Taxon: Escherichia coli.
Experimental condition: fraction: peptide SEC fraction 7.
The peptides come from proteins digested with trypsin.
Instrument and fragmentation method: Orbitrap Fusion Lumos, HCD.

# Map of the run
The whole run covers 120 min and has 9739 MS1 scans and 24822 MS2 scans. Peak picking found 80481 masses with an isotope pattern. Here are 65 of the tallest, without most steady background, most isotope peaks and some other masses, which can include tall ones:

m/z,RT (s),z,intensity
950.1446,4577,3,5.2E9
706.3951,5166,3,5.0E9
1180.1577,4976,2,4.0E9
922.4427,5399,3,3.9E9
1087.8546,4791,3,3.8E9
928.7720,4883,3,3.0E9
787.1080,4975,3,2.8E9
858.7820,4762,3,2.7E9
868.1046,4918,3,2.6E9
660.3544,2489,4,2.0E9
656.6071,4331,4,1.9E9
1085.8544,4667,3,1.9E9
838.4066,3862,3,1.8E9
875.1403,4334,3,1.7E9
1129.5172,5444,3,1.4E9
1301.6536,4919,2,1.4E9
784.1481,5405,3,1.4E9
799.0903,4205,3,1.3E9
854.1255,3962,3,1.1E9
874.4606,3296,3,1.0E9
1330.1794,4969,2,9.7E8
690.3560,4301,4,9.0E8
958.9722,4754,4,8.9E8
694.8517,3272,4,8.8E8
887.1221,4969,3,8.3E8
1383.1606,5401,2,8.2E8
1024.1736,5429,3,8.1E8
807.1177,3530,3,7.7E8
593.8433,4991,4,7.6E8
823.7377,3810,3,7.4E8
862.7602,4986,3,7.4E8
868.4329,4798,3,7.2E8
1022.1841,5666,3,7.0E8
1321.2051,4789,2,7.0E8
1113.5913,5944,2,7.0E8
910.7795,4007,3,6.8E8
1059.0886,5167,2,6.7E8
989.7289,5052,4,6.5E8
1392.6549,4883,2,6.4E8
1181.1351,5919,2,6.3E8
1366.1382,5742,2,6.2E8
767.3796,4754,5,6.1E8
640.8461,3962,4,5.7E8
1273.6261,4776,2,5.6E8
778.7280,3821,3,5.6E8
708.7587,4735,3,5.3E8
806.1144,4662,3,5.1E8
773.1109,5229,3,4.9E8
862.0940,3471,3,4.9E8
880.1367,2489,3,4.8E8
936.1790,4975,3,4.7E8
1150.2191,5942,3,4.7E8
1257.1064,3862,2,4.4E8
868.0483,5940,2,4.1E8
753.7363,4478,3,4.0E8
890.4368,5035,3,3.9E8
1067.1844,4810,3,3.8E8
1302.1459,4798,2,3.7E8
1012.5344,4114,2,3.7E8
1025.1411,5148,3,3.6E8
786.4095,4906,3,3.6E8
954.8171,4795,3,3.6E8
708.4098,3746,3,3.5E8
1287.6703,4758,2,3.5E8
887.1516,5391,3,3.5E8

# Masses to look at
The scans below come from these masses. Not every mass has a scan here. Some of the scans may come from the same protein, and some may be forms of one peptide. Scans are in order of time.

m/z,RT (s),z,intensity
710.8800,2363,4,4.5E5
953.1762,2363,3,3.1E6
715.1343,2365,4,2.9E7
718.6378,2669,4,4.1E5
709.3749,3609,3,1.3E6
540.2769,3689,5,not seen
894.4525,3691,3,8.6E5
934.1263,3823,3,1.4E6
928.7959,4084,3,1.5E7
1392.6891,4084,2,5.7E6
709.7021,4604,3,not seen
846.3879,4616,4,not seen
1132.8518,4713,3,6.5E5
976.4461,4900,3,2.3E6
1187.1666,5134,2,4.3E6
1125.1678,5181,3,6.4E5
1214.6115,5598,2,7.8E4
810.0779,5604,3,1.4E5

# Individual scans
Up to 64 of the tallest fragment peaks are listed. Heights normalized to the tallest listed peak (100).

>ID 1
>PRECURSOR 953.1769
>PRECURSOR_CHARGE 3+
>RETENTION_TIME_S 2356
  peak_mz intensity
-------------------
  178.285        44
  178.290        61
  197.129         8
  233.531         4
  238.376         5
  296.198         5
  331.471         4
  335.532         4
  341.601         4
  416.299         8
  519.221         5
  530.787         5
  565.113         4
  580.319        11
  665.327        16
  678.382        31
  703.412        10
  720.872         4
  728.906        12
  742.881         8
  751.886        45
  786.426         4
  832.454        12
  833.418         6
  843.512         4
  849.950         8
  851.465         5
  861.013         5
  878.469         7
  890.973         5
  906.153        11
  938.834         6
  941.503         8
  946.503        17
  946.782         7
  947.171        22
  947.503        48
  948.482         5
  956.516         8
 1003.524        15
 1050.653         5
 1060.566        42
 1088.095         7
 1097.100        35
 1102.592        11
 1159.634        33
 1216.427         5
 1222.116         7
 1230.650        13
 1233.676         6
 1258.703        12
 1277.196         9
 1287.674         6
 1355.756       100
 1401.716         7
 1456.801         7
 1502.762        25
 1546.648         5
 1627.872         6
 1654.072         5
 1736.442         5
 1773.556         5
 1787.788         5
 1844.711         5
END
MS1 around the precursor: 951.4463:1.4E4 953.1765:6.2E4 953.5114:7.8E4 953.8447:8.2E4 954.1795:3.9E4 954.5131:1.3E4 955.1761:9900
Annotated peaks:
- y3 +IKR, 416.299
- y6 +TAD, 703.412
- y7 +E, 832.454
- y9 +ID, 1060.566
- y9++, 530.787
- y11 +VV, 1258.703
- y12 +P, 1355.756
- y12++, 678.382
- y13 +T, 1456.801
- y13++, 728.906
- y15 +GN, 1627.872
- y17++ +GA, 878.469
- y19++ +GV, 956.516
- y22++ +PAI, 1097.100
- y26+++, 851.465
- b7, 665.327
- b9 +PA, 833.418
- b10 +I, 946.503
- b11 +G, 1003.524
- b12 +V, 1102.592
- b14 +GA, 1230.650
- b15 +G, 1287.674
- b16 +N, 1401.716
- b17 +T, 1502.762
- b17++, 751.886
- b19++ +PV, 849.950
- y22-H2O++, 1088.095
- b6-H2O, 519.221
- b17-H2O++, 742.881
- b20-NH3++, 890.973
- p-H2O+++, 947.171
- p-NH3+++, 947.503
- int(PV), 197.129
- int(PVV), 296.198
Candidate peptides:
1) AAYSSGKPAIGVGAGNTPVVIDETADIKR (confidence 99%)

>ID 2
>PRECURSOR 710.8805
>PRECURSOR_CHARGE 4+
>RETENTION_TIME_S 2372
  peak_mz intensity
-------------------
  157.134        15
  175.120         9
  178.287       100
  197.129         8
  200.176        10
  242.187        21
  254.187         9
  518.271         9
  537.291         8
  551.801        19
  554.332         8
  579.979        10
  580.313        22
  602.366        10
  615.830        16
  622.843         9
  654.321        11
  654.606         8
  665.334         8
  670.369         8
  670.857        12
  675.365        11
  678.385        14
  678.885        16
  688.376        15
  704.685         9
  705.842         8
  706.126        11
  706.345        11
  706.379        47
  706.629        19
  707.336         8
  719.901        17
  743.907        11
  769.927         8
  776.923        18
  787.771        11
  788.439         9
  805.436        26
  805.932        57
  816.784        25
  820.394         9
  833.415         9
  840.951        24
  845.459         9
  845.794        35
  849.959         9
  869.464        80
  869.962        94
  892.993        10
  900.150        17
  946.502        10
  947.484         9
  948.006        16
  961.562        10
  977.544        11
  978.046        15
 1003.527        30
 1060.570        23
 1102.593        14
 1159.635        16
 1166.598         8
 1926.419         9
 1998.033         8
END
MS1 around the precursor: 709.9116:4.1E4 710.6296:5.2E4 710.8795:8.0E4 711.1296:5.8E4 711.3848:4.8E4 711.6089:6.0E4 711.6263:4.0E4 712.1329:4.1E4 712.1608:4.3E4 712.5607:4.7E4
Against scan 1, the neutral mass is about 17.02 Da lighter. The peaks in common include that scan's b7, b9, b10, b11, b12, y9 and y12++. Moved by the same mass, divided by the ion's charge: that scan's y17++ to 869.962, y19++ to 948.006, y26+++ to 845.794.
Annotated peaks:
- y1 +R, 175.120
- y5, 602.366
- y8 +DET, 947.484
- y9 +I, 1060.570
- y10 +V, 1159.635
- y12++ +PV, 678.385
- y15++ +GN(-nh3)T, 805.932
- y17++ +GA, 869.962
- y19++ +GV, 948.006
- y24+++, 787.771
- y25+++ +S, 816.784
- y26+++ +S, 845.794
- y27+++ +Y, 900.150
- y27++++, 675.365
- b7, 665.334
- b9 +PA, 833.415
- b10 +I, 946.502
- b11 +G, 1003.527
- b12 +V, 1102.593
- b12++, 551.801
- b13++ +G, 580.313
- b14++ +A, 615.830
- y13-H2O++, 719.901
- p-H2O++++, 706.379
- p-NH3++++, 706.629
- int(PV), 197.129
- int(IK), 242.187
- y12++ 13C, 678.885
Candidate peptides:
1) AAYSSGKPAIGVGAGN(-nh3)TPVVIDETADIKR (confidence 70%)

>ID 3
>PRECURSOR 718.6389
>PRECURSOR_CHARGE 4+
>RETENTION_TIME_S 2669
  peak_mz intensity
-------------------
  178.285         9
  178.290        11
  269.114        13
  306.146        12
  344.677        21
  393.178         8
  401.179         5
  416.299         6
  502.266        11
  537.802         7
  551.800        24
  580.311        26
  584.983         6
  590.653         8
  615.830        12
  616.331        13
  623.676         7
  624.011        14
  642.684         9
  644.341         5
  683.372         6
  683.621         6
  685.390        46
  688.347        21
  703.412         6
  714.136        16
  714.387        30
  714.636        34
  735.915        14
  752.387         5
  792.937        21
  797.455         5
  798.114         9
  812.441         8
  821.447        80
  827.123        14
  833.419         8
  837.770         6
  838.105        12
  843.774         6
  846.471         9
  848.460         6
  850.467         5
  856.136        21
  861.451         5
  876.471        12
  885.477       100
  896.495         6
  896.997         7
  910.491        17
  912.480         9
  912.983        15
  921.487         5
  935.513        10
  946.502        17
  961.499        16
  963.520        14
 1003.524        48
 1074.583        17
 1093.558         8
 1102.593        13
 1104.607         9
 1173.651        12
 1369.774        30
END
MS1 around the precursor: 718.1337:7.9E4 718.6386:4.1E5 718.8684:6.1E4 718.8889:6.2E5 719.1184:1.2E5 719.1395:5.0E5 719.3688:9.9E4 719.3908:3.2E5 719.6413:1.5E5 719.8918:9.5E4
Relative to scan 1, this peptide measures about 14.02 Da heavier. The peaks in common include scan 1's b9, b10, b11, b12, y3 and y6. Shifted by that mass, divided by the ion's charge: scan 1's y7 to 846.471, y9 to 1074.583, y12 to 1369.774, y12++ to 685.390, y13++ to 735.915.
Annotated peaks:
- y3 +IKR, 416.299
- y6 +TAD, 703.412
- y7 +E(me), 846.471
- y8 +D, 961.499
- y9 +I, 1074.583
- y10 +V, 1173.651
- y12 +PV, 1369.774
- y12++, 685.390
- y13++ +T, 735.915
- y14++ +N, 792.937
- y15++ +G, 821.447
- y17++ +GA, 885.477
- y17+++, 590.653
- y18+++ +V, 623.676
- y19++ +G, 963.520
- y19+++, 642.684
- y24+++, 798.114
- y25+++ +S, 827.123
- y26+++ +S, 856.136
- y27+++ +Y, 910.491
- b3 +AAY, 306.146
- b4 +S, 393.178
- b9, 833.419
- b10 +I, 946.502
- b11 +G, 1003.524
- b11++, 502.266
- b12 +V, 1102.593
- b12++, 551.800
- b13++ +G, 580.311
- b14++ +A, 615.830
- b15++ +G, 644.341
- y15-H2O++, 812.441
- y16-NH3++, 848.460
- y17-H2O++, 876.471
- p-H2O++++, 714.136
- p-NH3++++, 714.387
- b14++ 13C, 616.331
- y18+++ 13C, 624.011
- p-NH3++++ 13C, 714.636
Candidate peptides:
1) AAYSSGKPAIGVGAGNTPVVIDE(me)TADIKR (confidence 85%)

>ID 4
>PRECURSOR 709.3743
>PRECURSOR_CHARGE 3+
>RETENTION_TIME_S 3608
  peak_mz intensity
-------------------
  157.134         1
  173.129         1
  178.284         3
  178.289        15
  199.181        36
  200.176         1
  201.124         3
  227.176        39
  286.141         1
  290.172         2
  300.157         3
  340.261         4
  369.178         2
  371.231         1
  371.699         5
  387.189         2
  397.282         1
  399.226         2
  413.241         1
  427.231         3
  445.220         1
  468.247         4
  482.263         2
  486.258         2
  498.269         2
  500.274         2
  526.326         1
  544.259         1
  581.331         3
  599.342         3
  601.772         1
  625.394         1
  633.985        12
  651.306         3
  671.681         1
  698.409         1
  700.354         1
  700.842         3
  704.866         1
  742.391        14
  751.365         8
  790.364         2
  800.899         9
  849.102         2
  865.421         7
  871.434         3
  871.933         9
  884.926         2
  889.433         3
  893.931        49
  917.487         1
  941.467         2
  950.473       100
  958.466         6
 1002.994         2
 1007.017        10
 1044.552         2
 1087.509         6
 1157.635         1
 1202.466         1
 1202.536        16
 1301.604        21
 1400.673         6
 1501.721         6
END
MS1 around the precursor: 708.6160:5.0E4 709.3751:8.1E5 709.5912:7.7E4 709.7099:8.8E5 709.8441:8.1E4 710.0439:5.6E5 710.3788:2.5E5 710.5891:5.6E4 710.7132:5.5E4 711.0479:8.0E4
Annotated peaks:
- y2 +E(me)K, 290.172
- y3 +H, 427.231
- y4 +A, 498.269
- y6 +PF, 742.391
- y6++, 371.699
- y7 +E, 871.434
- y8 +S, 958.466
- y9 +E, 1087.509
- y9++, 544.259
- y10 +D, 1202.536
- y10++, 601.772
- y11 +V, 1301.604
- y11++, 651.306
- y12 +V, 1400.673
- y12++, 700.842
- y13 +T, 1501.721
- y13++, 751.365
- y14++ +V, 800.899
- y15++ +E, 865.421
- y16++ +G, 893.931
- y17++ +I, 950.473
- y17+++, 633.985
- y18++ +L, 1007.017
- y18+++, 671.681
- b2 +IL, 227.176
- b3 +I, 340.261
- b4 +G, 397.282
- b5 +E, 526.326
- b6 +V, 625.394
- y16-H2O++, 884.926
- y17-H2O++, 941.467
- a2, 199.181
- int(VT-CO), 173.129
- int(VT), 201.124
- int(GEV), 286.141
- int(IGE), 300.157
- int(GEVT), 387.189
- int(IGEV), 399.226
- int(LIGE), 413.241
Candidate peptides:
1) ILIGEVTVVDESEPFAHE(me)K (confidence 90%)

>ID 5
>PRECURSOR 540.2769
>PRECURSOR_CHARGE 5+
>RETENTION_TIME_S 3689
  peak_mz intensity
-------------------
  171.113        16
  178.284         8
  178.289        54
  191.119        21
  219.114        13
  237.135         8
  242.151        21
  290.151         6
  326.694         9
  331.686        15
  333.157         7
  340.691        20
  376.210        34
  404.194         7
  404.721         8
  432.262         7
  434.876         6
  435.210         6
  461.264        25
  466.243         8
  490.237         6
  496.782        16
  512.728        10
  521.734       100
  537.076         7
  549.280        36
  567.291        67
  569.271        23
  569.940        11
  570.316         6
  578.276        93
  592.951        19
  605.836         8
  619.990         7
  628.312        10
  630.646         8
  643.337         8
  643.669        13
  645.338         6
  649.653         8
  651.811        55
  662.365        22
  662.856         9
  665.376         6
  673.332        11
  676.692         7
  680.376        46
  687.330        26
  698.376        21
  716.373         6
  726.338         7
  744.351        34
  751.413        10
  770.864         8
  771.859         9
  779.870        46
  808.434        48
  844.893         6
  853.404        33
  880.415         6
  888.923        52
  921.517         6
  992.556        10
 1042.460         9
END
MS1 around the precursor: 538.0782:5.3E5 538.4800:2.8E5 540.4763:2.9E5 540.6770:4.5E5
Annotated peaks:
- y6, 726.338
- y9 +GVC(cam), 1042.460
- y9++, 521.734
- y10++ +L, 578.276
- y11++ +F, 651.811
- y11+++, 434.876
- y12++ +A, 687.330
- y13++ +N, 744.351
- y14++ +A, 779.870
- y15++ +F, 853.404
- y15+++, 569.271
- y16++ +A, 888.923
- y16+++, 592.951
- y17+++ +I, 630.646
- y18+++ +G, 649.653
- y19+++ +A, 673.332
- b2 +VH, 237.135
- b5 +SAA, 466.243
- b6 +T, 567.291
- b7 +I, 680.376
- b7++, 340.691
- b8 +A, 751.413
- b8++, 376.210
- b9 +G, 808.434
- b9++, 404.721
- b10 +I, 921.517
- b10++, 461.264
- b11 +A, 992.556
- b11++, 496.782
- b12++ +F, 570.316
- b13++ +A, 605.836
- b14++ +N, 662.856
- b15++ +A, 698.376
- y9-H2O++, 512.728
- y14-H2O++, 770.864
- y15-NH3++, 844.893
- y16-NH3++, 880.415
- b6-H2O, 549.280
- b7-H2O, 662.365
- b7-H2O++, 331.686
- int(GI), 171.113
- int(AF-CO), 191.119
- int(AF), 219.114
- int(IAG), 242.151
- int(AFA), 290.151
- int(FAN), 333.157
- int(AFAN), 404.194
- y11+++ 13C, 435.210
Candidate peptides:
1) VHSAATIAGIAFANAFLGVC(cam)HSM(ox)AHK (confidence 99%)

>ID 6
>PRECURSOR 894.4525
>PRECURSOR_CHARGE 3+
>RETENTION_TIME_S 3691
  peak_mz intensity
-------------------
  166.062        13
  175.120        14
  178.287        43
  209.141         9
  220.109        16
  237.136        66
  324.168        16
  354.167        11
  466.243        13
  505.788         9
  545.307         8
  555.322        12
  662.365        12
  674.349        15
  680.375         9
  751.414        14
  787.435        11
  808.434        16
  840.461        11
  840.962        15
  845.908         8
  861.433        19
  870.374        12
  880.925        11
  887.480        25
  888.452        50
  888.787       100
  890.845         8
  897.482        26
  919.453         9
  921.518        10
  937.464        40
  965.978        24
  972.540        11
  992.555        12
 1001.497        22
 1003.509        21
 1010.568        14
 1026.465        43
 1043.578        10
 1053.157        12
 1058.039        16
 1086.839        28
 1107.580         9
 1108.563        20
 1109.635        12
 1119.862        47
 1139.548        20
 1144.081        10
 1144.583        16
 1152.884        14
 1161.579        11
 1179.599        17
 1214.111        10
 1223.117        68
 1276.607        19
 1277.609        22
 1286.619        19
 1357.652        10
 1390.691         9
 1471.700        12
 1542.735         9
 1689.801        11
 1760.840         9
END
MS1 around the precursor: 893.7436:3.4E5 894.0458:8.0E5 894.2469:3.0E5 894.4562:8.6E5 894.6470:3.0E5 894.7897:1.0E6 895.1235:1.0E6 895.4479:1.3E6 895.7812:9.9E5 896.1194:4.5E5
Against scan 5, this peptide measures about 16.01 Da lighter. Recurring here: that scan's b2, b5, b7, b8, b9, b10 and b11. Shifted by that mass, divided by the ion's charge: that scan's y9 to 1026.465, y16++ to 880.925.
Annotated peaks:
- y7, 870.374
- y9 +GV, 1026.465
- y10 +L, 1139.548
- y11 +F, 1286.619
- y12 +A, 1357.652
- y13 +N, 1471.700
- y14 +A, 1542.735
- y15 +F, 1689.801
- y16 +A, 1760.840
- y16++, 880.925
- y17++ +I, 937.464
- y18++ +G, 965.978
- y19++ +A, 1001.497
- y20++ +I, 1058.039
- y21++ +T, 1108.563
- y22++ +A, 1144.081
- y23++ +A, 1179.599
- y24++ +S, 1223.117
- y25+++ +H, 861.433
- b2 +VH, 237.136
- b3 +S, 324.168
- b5 +AA, 466.243
- b7 +TI, 680.375
- b8 +A, 751.414
- b9 +G, 808.434
- b10 +I, 921.518
- b11 +A, 992.555
- y24-H2O++, 1214.111
- b7-H2O, 662.365
- a2, 209.141
- p-H2O+++, 888.452
- p-NH3+++, 888.787
- y22++ 13C, 1144.583
Candidate peptides:
1) VHSAATIAGIAFANAFLGVC(cam)HSMAHK (confidence 99%)

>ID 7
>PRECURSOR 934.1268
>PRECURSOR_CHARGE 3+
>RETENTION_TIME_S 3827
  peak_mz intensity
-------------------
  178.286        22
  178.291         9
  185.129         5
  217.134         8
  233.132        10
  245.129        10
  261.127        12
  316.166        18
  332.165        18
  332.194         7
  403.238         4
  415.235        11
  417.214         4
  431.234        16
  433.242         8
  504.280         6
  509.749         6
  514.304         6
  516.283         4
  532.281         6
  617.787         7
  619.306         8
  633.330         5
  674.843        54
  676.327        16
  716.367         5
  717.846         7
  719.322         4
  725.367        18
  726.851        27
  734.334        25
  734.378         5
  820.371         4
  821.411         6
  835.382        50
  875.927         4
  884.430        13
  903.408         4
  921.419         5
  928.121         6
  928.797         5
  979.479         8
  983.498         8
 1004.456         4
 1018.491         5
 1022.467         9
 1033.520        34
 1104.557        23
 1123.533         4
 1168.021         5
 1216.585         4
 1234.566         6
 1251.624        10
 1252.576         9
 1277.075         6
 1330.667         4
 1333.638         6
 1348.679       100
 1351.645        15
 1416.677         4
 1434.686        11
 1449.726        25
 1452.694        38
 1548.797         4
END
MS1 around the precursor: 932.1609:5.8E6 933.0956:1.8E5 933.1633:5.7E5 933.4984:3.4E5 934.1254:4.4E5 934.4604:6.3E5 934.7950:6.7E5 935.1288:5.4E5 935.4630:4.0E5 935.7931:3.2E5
Annotated peaks:
- y3 +GQK, 332.194
- y4 +T, 433.242
- y5 +A, 504.280
- y6 +D, 619.306
- y7 +D, 734.334
- y8 +T, 835.382
- y10 +VV, 1033.520
- y11 +A, 1104.557
- y12 +F, 1251.624
- y13 +P, 1348.679
- y13++, 674.843
- y14 +T, 1449.726
- y14++, 725.367
- y15 +V, 1548.797
- b2 +M(ox)I, 261.127
- b3 +A, 332.165
- b4 +V, 431.234
- b5 +T, 532.281
- b6 +T, 633.330
- b7 +T, 734.378
- b8 +S, 821.411
- b10 +GT, 979.479
- b12 +GS, 1123.533
- b13 +E, 1252.576
- b14 +V, 1351.645
- b15 +T, 1452.694
- y4-H2O, 415.235
- y13-H2O, 1330.667
- b7-H2O, 716.367
- b11-H2O, 1018.491
- b13-H2O, 1234.566
- b14-H2O, 1333.638
- b15-H2O, 1434.686
- a2, 233.132
- a4, 403.238
- p-H2O+++, 928.121
- int(IA), 185.129
- int(PF-CO), 217.134
- int(PF), 245.129
- int(PFA), 316.166
- int(TPFA), 417.214
- int(PFAVV), 514.304
Candidate peptides:
1) M(ox)IAVTTTSGTGSEVTPFAVVTDDATGQK (confidence 99%)

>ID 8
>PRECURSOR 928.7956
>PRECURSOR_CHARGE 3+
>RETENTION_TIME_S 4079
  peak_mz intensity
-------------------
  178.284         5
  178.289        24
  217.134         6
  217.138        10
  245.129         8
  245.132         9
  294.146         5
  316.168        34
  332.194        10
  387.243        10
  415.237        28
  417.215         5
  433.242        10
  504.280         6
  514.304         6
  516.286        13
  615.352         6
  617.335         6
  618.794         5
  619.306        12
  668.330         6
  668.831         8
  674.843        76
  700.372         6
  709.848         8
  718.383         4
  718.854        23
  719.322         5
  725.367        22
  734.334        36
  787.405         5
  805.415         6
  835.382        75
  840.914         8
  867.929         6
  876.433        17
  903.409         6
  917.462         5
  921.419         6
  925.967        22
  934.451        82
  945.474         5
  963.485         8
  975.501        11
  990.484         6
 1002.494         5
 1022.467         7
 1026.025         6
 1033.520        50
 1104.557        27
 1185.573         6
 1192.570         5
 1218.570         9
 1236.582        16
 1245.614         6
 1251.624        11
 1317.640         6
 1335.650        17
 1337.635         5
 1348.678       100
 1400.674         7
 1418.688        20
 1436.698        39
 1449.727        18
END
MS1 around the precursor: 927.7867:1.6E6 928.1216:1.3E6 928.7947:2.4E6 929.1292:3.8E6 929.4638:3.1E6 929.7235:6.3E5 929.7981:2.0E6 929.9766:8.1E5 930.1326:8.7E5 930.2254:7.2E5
Relative to scan 7, this peptide measures about 15.99 Da lighter. Shared peaks include scan 7's y8, y10, y11, y12, y13, y13++, y14 and y14++. Moved by the same mass: that scan's b2 to 245.132, b3 to 316.168, b4 to 415.237, b5 to 516.286, b6 to 617.335.
Annotated peaks:
- y3 +GQK, 332.194
- y4 +T, 433.242
- y5 +A, 504.280
- y6 +D, 619.306
- y7 +D, 734.334
- y8 +T, 835.382
- y9 +V, 934.451
- y10 +V, 1033.520
- y11 +A, 1104.557
- y12 +F, 1251.624
- y13 +P, 1348.678
- y13++, 674.843
- y14 +T, 1449.727
- y14++, 725.367
- y20++, 990.484
- y24++, 1185.573
- b2 +MI, 245.132
- b3 +A, 316.168
- b4 +V, 415.237
- b5 +T, 516.286
- b6 +T, 617.335
- b7 +T, 718.383
- b8 +S, 805.415
- b10 +GT, 963.485
- b13 +GSE, 1236.582
- b14 +V, 1335.650
- b15 +T, 1436.698
- b7-H2O, 700.372
- b8-H2O, 787.405
- b10-H2O, 945.474
- b11-H2O, 1002.494
- b13-H2O, 1218.570
- b14-H2O, 1317.640
- b15-H2O, 1418.688
- a2, 217.138
- a4, 387.243
- int(PF-CO), 217.134
- int(PF), 245.129
- int(TPFA), 417.215
- int(PFAVV), 514.304
- int(PFAVVT), 615.352
Candidate peptides:
1) MIAVTTTSGTGSEVTPFAVVTDDATGQK (confidence 99%)

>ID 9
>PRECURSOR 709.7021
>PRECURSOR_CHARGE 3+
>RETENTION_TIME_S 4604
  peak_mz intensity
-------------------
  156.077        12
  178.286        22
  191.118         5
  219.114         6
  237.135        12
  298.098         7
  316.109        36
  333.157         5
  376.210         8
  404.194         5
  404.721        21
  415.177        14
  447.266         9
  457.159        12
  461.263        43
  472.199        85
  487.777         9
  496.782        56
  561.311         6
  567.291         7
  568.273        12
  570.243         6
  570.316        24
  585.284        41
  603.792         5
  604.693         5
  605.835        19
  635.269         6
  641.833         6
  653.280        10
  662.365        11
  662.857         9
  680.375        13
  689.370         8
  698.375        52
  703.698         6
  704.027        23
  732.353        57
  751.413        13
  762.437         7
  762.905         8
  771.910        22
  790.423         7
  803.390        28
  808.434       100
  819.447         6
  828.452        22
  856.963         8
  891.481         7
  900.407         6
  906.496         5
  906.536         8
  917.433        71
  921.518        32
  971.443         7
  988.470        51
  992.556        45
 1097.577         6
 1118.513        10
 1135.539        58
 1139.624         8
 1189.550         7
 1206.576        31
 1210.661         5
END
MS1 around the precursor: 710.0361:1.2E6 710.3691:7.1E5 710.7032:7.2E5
Relative to scan 6, the neutral mass is about 554.25 Da lighter. The peaks in common include scan 6's b2, b7, b8, b9, b10 and b11. Moved by the same mass: that scan's y10 to 585.284 (y5 here), y11 to 732.353 (y6 here), y12 to 803.390 (y7 here), y13 to 917.433 (y8 here), y14 to 988.470 (y9 here).
Annotated peaks:
- y1 +H, 156.077
- y2 +C(cam), 316.109
- y3 +V, 415.177
- y4 +G, 472.199
- y5 +L, 585.284
- y6 +F, 732.353
- y7 +A, 803.390
- y8 +N, 917.433
- y9 +A, 988.470
- y10 +F, 1135.539
- y10++, 568.273
- y11 +A, 1206.576
- y11++, 603.792
- b2 +VH, 237.135
- b6, 567.291
- b7 +I, 680.375
- b8 +A, 751.413
- b8++, 376.210
- b9 +G, 808.434
- b9++, 404.721
- b10 +I, 921.518
- b10++, 461.263
- b11 +A, 992.556
- b11++, 496.782
- b12 +F, 1139.624
- b12++, 570.316
- b13 +A, 1210.661
- b13++, 605.835
- b14++ +N, 662.857
- b15++ +A, 698.375
- b16++ +F, 771.910
- b17++ +L, 828.452
- b18++ +G, 856.963
- b19++ +V, 906.496
- y2-H2O, 298.098
- y8-NH3, 900.407
- y9-NH3, 971.443
- y10-NH3, 1118.513
- y11-NH3, 1189.550
- b7-H2O, 662.365
- b9-H2O, 790.423
- b11-H2O++, 487.777
- b12-H2O++, 561.311
- b15-H2O++, 689.370
- b16-H2O++, 762.905
- b17-H2O++, 819.447
- p-H2O+++, 703.698
- p-NH3+++, 704.027
- int(AF-CO), 191.118
- int(AF), 219.114
- int(FAN), 333.157
- int(AFAN), 404.194
Candidate peptides:
1) VHSAATIAGIAFANAFLGVC(cam)H (confidence 99%)

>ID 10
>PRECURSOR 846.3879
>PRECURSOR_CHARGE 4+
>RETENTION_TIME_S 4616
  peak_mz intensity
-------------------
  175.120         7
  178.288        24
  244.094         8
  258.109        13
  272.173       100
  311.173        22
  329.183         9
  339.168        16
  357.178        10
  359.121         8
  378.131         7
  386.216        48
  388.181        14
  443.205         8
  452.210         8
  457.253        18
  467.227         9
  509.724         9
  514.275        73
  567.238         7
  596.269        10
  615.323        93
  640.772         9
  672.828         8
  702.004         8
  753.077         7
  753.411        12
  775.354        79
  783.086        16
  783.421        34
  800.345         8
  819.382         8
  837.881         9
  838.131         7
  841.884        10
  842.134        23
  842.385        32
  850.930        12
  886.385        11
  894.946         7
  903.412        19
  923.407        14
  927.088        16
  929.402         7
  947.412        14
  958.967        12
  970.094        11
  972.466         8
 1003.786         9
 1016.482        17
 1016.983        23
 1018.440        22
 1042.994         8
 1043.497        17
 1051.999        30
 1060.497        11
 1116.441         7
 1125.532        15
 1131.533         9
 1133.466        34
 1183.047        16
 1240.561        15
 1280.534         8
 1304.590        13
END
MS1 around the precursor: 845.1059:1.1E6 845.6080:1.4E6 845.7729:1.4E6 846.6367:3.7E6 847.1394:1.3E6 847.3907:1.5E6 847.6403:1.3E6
Annotated peaks:
- y1 +R, 175.120
- y2 +P, 272.173
- y3 +N, 386.216
- y4 +A, 457.253
- y5 +G, 514.275
- y6 +T, 615.323
- y7 +C(cam), 775.354
- y7++, 388.181
- y8 +Q, 903.412
- y8++, 452.210
- y9 +D, 1018.440
- y9++, 509.724
- y10 +D, 1133.466
- y10++, 567.238
- y11 +F, 1280.534
- y11++, 640.772
- b3 +EAG, 258.109
- b4 +V, 357.178
- b8, 800.345
- b9 +F, 947.412
- b10 +L, 1060.497
- b11 +A, 1131.533
- b16++, 850.930
- b18++ +SE, 958.967
- b19++ +D, 1016.482
- b20++ +A, 1051.999
- b21++ +F, 1125.532
- b22++ +D, 1183.047
- b23++ +D, 1240.561
- b24++ +Q, 1304.590
- y8-NH3, 886.385
- y8-H2O++, 443.205
- y10-NH3, 1116.441
- b4-H2O, 339.168
- b5-H2O, 467.227
- b6-H2O, 596.269
- b9-H2O, 929.402
- b20-H2O++, 1042.994
- b20-NH3++, 1043.497
- a4, 329.183
- p-H2O++++, 841.884
- p-NH3++++, 842.134
- int(DQ), 244.094
- int(DDQ), 359.121
- int(FDD), 378.131
- p-NH3++++ 13C, 842.385
- b19++ 13C, 1016.983
Candidate peptides:
1) EAGVQEADFLANVDKLSEDAFDDQC(cam)TGANPR (confidence 99%)

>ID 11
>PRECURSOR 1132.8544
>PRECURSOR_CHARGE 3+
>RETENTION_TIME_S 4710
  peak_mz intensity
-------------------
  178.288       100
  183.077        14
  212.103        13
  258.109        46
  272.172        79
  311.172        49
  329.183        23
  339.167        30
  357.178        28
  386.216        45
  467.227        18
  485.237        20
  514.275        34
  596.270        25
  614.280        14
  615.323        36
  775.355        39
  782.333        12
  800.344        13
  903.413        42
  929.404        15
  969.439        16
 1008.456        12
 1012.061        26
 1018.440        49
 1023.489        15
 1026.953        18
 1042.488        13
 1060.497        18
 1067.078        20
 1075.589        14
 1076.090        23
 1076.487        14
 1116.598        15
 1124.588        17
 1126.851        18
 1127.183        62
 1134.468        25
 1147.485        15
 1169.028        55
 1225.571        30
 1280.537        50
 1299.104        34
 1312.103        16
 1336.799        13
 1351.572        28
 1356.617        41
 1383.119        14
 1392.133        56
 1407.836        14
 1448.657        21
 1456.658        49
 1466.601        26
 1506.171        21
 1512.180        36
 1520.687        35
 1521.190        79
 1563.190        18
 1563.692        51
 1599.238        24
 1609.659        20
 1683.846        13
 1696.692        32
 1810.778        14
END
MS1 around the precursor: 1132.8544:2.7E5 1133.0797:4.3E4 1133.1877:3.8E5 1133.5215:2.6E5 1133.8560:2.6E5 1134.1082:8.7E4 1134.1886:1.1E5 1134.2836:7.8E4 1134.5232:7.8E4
Against scan 10, the neutral mass is about 14.02 Da heavier. Recurring here: that scan's y2, y3, y5, y6, y7, y8, y9 and y11. Moved by the same mass, divided by the ion's charge: scan 10's b19++ to 1023.489.
Annotated peaks:
- y2 +PR, 272.172
- y3 +N, 386.216
- y5 +GA, 514.275
- y6 +T, 615.323
- y7 +C(cam), 775.355
- y8 +Q, 903.413
- y9 +D, 1018.440
- y11 +FD, 1280.537
- y12 +A, 1351.572
- y13 +D, 1466.601
- y14 +E(me), 1609.659
- y15 +S, 1696.692
- y17++ +KL, 969.439
- y18++ +D, 1026.953
- y19++ +V, 1076.487
- y21++ +AN, 1169.028
- y22++ +L, 1225.571
- y23++ +F, 1299.104
- y24++ +D, 1356.617
- y25++ +A, 1392.133
- y26++ +E, 1456.658
- y27++ +Q, 1520.687
- b3 +EAG, 258.109
- b4 +V, 357.178
- b5 +Q, 485.237
- b6 +E, 614.280
- b8 +AD, 800.344
- b10 +FL, 1060.497
- b19++, 1023.489
- b28++, 1506.171
- b29++ +N, 1563.190
- y27-NH3++, 1512.180
- b2-H2O, 183.077
- b4-H2O, 339.167
- b5-H2O, 467.227
- b6-H2O, 596.270
- b8-H2O, 782.333
- b9-H2O, 929.404
- b10-H2O, 1042.488
- a4, 329.183
- p-H2O+++, 1126.851
- p-NH3+++, 1127.183
- int(NP), 212.103
- y27++ 13C, 1521.190
- b29++ 13C, 1563.692
Candidate peptides:
1) EAGVQEADFLANVDKLSE(me)DAFDDQC(cam)TGANPR (confidence 85%)

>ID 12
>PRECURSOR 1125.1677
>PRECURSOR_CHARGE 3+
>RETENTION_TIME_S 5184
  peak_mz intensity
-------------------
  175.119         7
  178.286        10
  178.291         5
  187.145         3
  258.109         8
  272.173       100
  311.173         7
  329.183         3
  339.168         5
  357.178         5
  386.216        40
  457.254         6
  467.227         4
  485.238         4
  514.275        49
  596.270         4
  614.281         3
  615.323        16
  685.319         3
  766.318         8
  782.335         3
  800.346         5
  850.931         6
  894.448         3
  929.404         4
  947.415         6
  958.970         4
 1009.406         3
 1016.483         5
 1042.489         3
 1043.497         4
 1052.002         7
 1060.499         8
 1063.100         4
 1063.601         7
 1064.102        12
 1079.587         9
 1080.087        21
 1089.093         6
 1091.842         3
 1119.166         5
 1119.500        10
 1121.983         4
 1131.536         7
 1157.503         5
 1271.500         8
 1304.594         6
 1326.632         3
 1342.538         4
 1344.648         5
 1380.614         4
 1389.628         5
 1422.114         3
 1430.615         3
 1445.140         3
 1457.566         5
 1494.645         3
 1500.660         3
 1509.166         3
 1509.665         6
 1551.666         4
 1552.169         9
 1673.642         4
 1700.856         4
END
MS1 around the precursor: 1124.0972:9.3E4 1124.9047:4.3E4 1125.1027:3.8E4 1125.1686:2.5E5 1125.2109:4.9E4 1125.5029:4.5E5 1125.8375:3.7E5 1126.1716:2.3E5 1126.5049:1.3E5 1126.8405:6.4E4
Against scan 10, the neutral mass is about 9.04 Da lighter. The peaks in common include scan 10's b20++, b24++, y1, y2, y3, y4, y5 and y6. Moved by the same mass: scan 10's y7 to 766.318, y9 to 1009.406, y11 to 1271.500.
Annotated peaks:
- y1 +R, 175.119
- y2 +P, 272.173
- y3 +N, 386.216
- y4 +A, 457.254
- y5 +G, 514.275
- y6 +T, 615.323
- y7 +C(triox), 766.318
- y9 +DQ, 1009.406
- y11 +FD, 1271.500
- y12 +A, 1342.538
- y13 +D, 1457.566
- y15 +SE, 1673.642
- y20++, 1121.983
- y21++ +A, 1157.503
- y25++, 1380.614
- y26++ +E, 1445.140
- y27++ +Q, 1509.166
- b3 +EAG, 258.109
- b4 +V, 357.178
- b5 +Q, 485.238
- b6 +E, 614.281
- b7 +A, 685.319
- b8 +D, 800.346
- b9 +F, 947.415
- b10 +L, 1060.499
- b11 +A, 1131.536
- b13 +NV, 1344.648
- b16 +DKL, 1700.856
- b16++, 850.931
- b17++ +S, 894.448
- b18++ +E, 958.970
- b19++ +D, 1016.483
- b20++ +A, 1052.002
- b24++, 1304.594
- b26++ +C(triox)T, 1430.615
- b28++ +GA, 1494.645
- b29++ +N, 1551.666
- y27-NH3++, 1500.660
- b4-H2O, 339.168
- b5-H2O, 467.227
- b6-H2O, 596.270
- b8-H2O, 782.335
- b9-H2O, 929.404
- b10-H2O, 1042.489
- b13-H2O, 1326.632
- b20-NH3++, 1043.497
- b26-NH3++, 1422.114
- a4, 329.183
- p-H2O+++, 1119.166
- p-NH3+++, 1119.500
- y27++ 13C, 1509.665
- b29++ 13C, 1552.169
Candidate peptides:
1) EAGVQEADFLANVDKLSEDAFDDQC(triox)TGANPR (confidence 90%)

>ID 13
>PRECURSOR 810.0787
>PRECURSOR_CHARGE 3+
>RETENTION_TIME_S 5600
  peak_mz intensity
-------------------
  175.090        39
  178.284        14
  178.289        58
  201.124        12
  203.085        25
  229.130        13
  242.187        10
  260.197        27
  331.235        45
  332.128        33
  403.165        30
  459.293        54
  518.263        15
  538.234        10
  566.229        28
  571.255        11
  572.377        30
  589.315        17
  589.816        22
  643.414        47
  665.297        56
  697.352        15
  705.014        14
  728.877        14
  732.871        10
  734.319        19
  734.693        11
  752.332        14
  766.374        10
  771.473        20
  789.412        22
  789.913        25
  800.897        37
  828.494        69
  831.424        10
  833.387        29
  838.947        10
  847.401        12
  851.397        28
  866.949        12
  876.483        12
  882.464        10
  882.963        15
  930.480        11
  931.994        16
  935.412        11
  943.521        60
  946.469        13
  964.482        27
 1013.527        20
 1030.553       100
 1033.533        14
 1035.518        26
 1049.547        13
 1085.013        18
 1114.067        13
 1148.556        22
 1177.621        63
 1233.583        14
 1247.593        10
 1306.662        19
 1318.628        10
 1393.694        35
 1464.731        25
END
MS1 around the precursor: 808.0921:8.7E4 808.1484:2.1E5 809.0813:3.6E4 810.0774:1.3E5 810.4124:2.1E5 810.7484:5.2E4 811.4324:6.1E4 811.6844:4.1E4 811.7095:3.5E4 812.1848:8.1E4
Annotated peaks:
- y2 +LK, 260.197
- y3 +A, 331.235
- y4 +Q, 459.293
- y5 +L, 572.377
- y6 +A, 643.414
- y7 +Q, 771.473
- y8 +G, 828.494
- y9 +D, 943.521
- y10 +S, 1030.553
- y11 +F, 1177.621
- y11++, 589.315
- y12 +E, 1306.662
- y13 +S, 1393.694
- y13++, 697.352
- y14 +A, 1464.731
- y14++, 732.871
- y15++ +L, 789.412
- y16++ +V, 838.947
- y17++ +S, 882.464
- y18++ +V, 931.994
- y19++ +Y, 1013.527
- b2 +AM, 203.085
- b3 +E, 332.128
- b4 +A, 403.165
- b5 +Y, 566.229
- b6 +V, 665.297
- b7 +S, 752.332
- b8 +V, 851.397
- b9 +L, 964.482
- b10 +A, 1035.518
- y2-H2O, 242.187
- b7-H2O, 734.319
- b8-H2O, 833.387
- b9-H2O, 946.469
- b12-H2O, 1233.583
- a2, 175.090
- a5, 538.234
- y11++ 13C, 589.816
- y15++ 13C, 789.913
- y17++ 13C, 882.963
Candidate peptides:
1) AMEAYVSVLASEFSDGQALQALK (confidence 99%)

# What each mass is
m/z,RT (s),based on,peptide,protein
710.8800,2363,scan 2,AAYSSGKPAIGVGAGN(-nh3)TPVVIDETADIKR (uncertain),"adhE, if the peptide is right"
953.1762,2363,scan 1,AAYSSGKPAIGVGAGNTPVVIDETADIKR,adhE
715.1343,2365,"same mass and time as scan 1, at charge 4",AAYSSGKPAIGVGAGNTPVVIDETADIKR,adhE
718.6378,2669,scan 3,AAYSSGKPAIGVGAGNTPVVIDE(me)TADIKR,adhE
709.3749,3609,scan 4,ILIGEVTVVDESEPFAHE(me)K,adhE
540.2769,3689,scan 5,VHSAATIAGIAFANAFLGVC(cam)HSM(ox)AHK,adhE
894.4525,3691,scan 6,VHSAATIAGIAFANAFLGVC(cam)HSMAHK,adhE
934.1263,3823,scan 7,M(ox)IAVTTTSGTGSEVTPFAVVTDDATGQK,adhE
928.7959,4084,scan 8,MIAVTTTSGTGSEVTPFAVVTDDATGQK,adhE
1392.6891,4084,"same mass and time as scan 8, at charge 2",MIAVTTTSGTGSEVTPFAVVTDDATGQK,adhE
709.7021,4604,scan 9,VHSAATIAGIAFANAFLGVC(cam)H,adhE
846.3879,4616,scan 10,EAGVQEADFLANVDKLSEDAFDDQC(cam)TGANPR,adhE
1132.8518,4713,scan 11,EAGVQEADFLANVDKLSE(me)DAFDDQC(cam)TGANPR,adhE
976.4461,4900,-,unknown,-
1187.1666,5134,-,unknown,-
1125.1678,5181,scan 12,EAGVQEADFLANVDKLSEDAFDDQC(triox)TGANPR,adhE
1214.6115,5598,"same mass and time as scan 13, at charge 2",AMEAYVSVLASEFSDGQALQALK,adhE
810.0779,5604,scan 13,AMEAYVSVLASEFSDGQALQALK,adhE

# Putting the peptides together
- Scans 1, 3, 4, 5, 6, 7, 8, 9, 10, 11, 12 and 13: 7 peptides of Bifunctional aldehyde-alcohol dehydrogenase AdhE (adhE, P0A9Q8). These scans cover residues 201-229, 318-336, 592-619, 658-680, 703-728 and 817-847 of its 891 residues. Scan 2 may belong here too.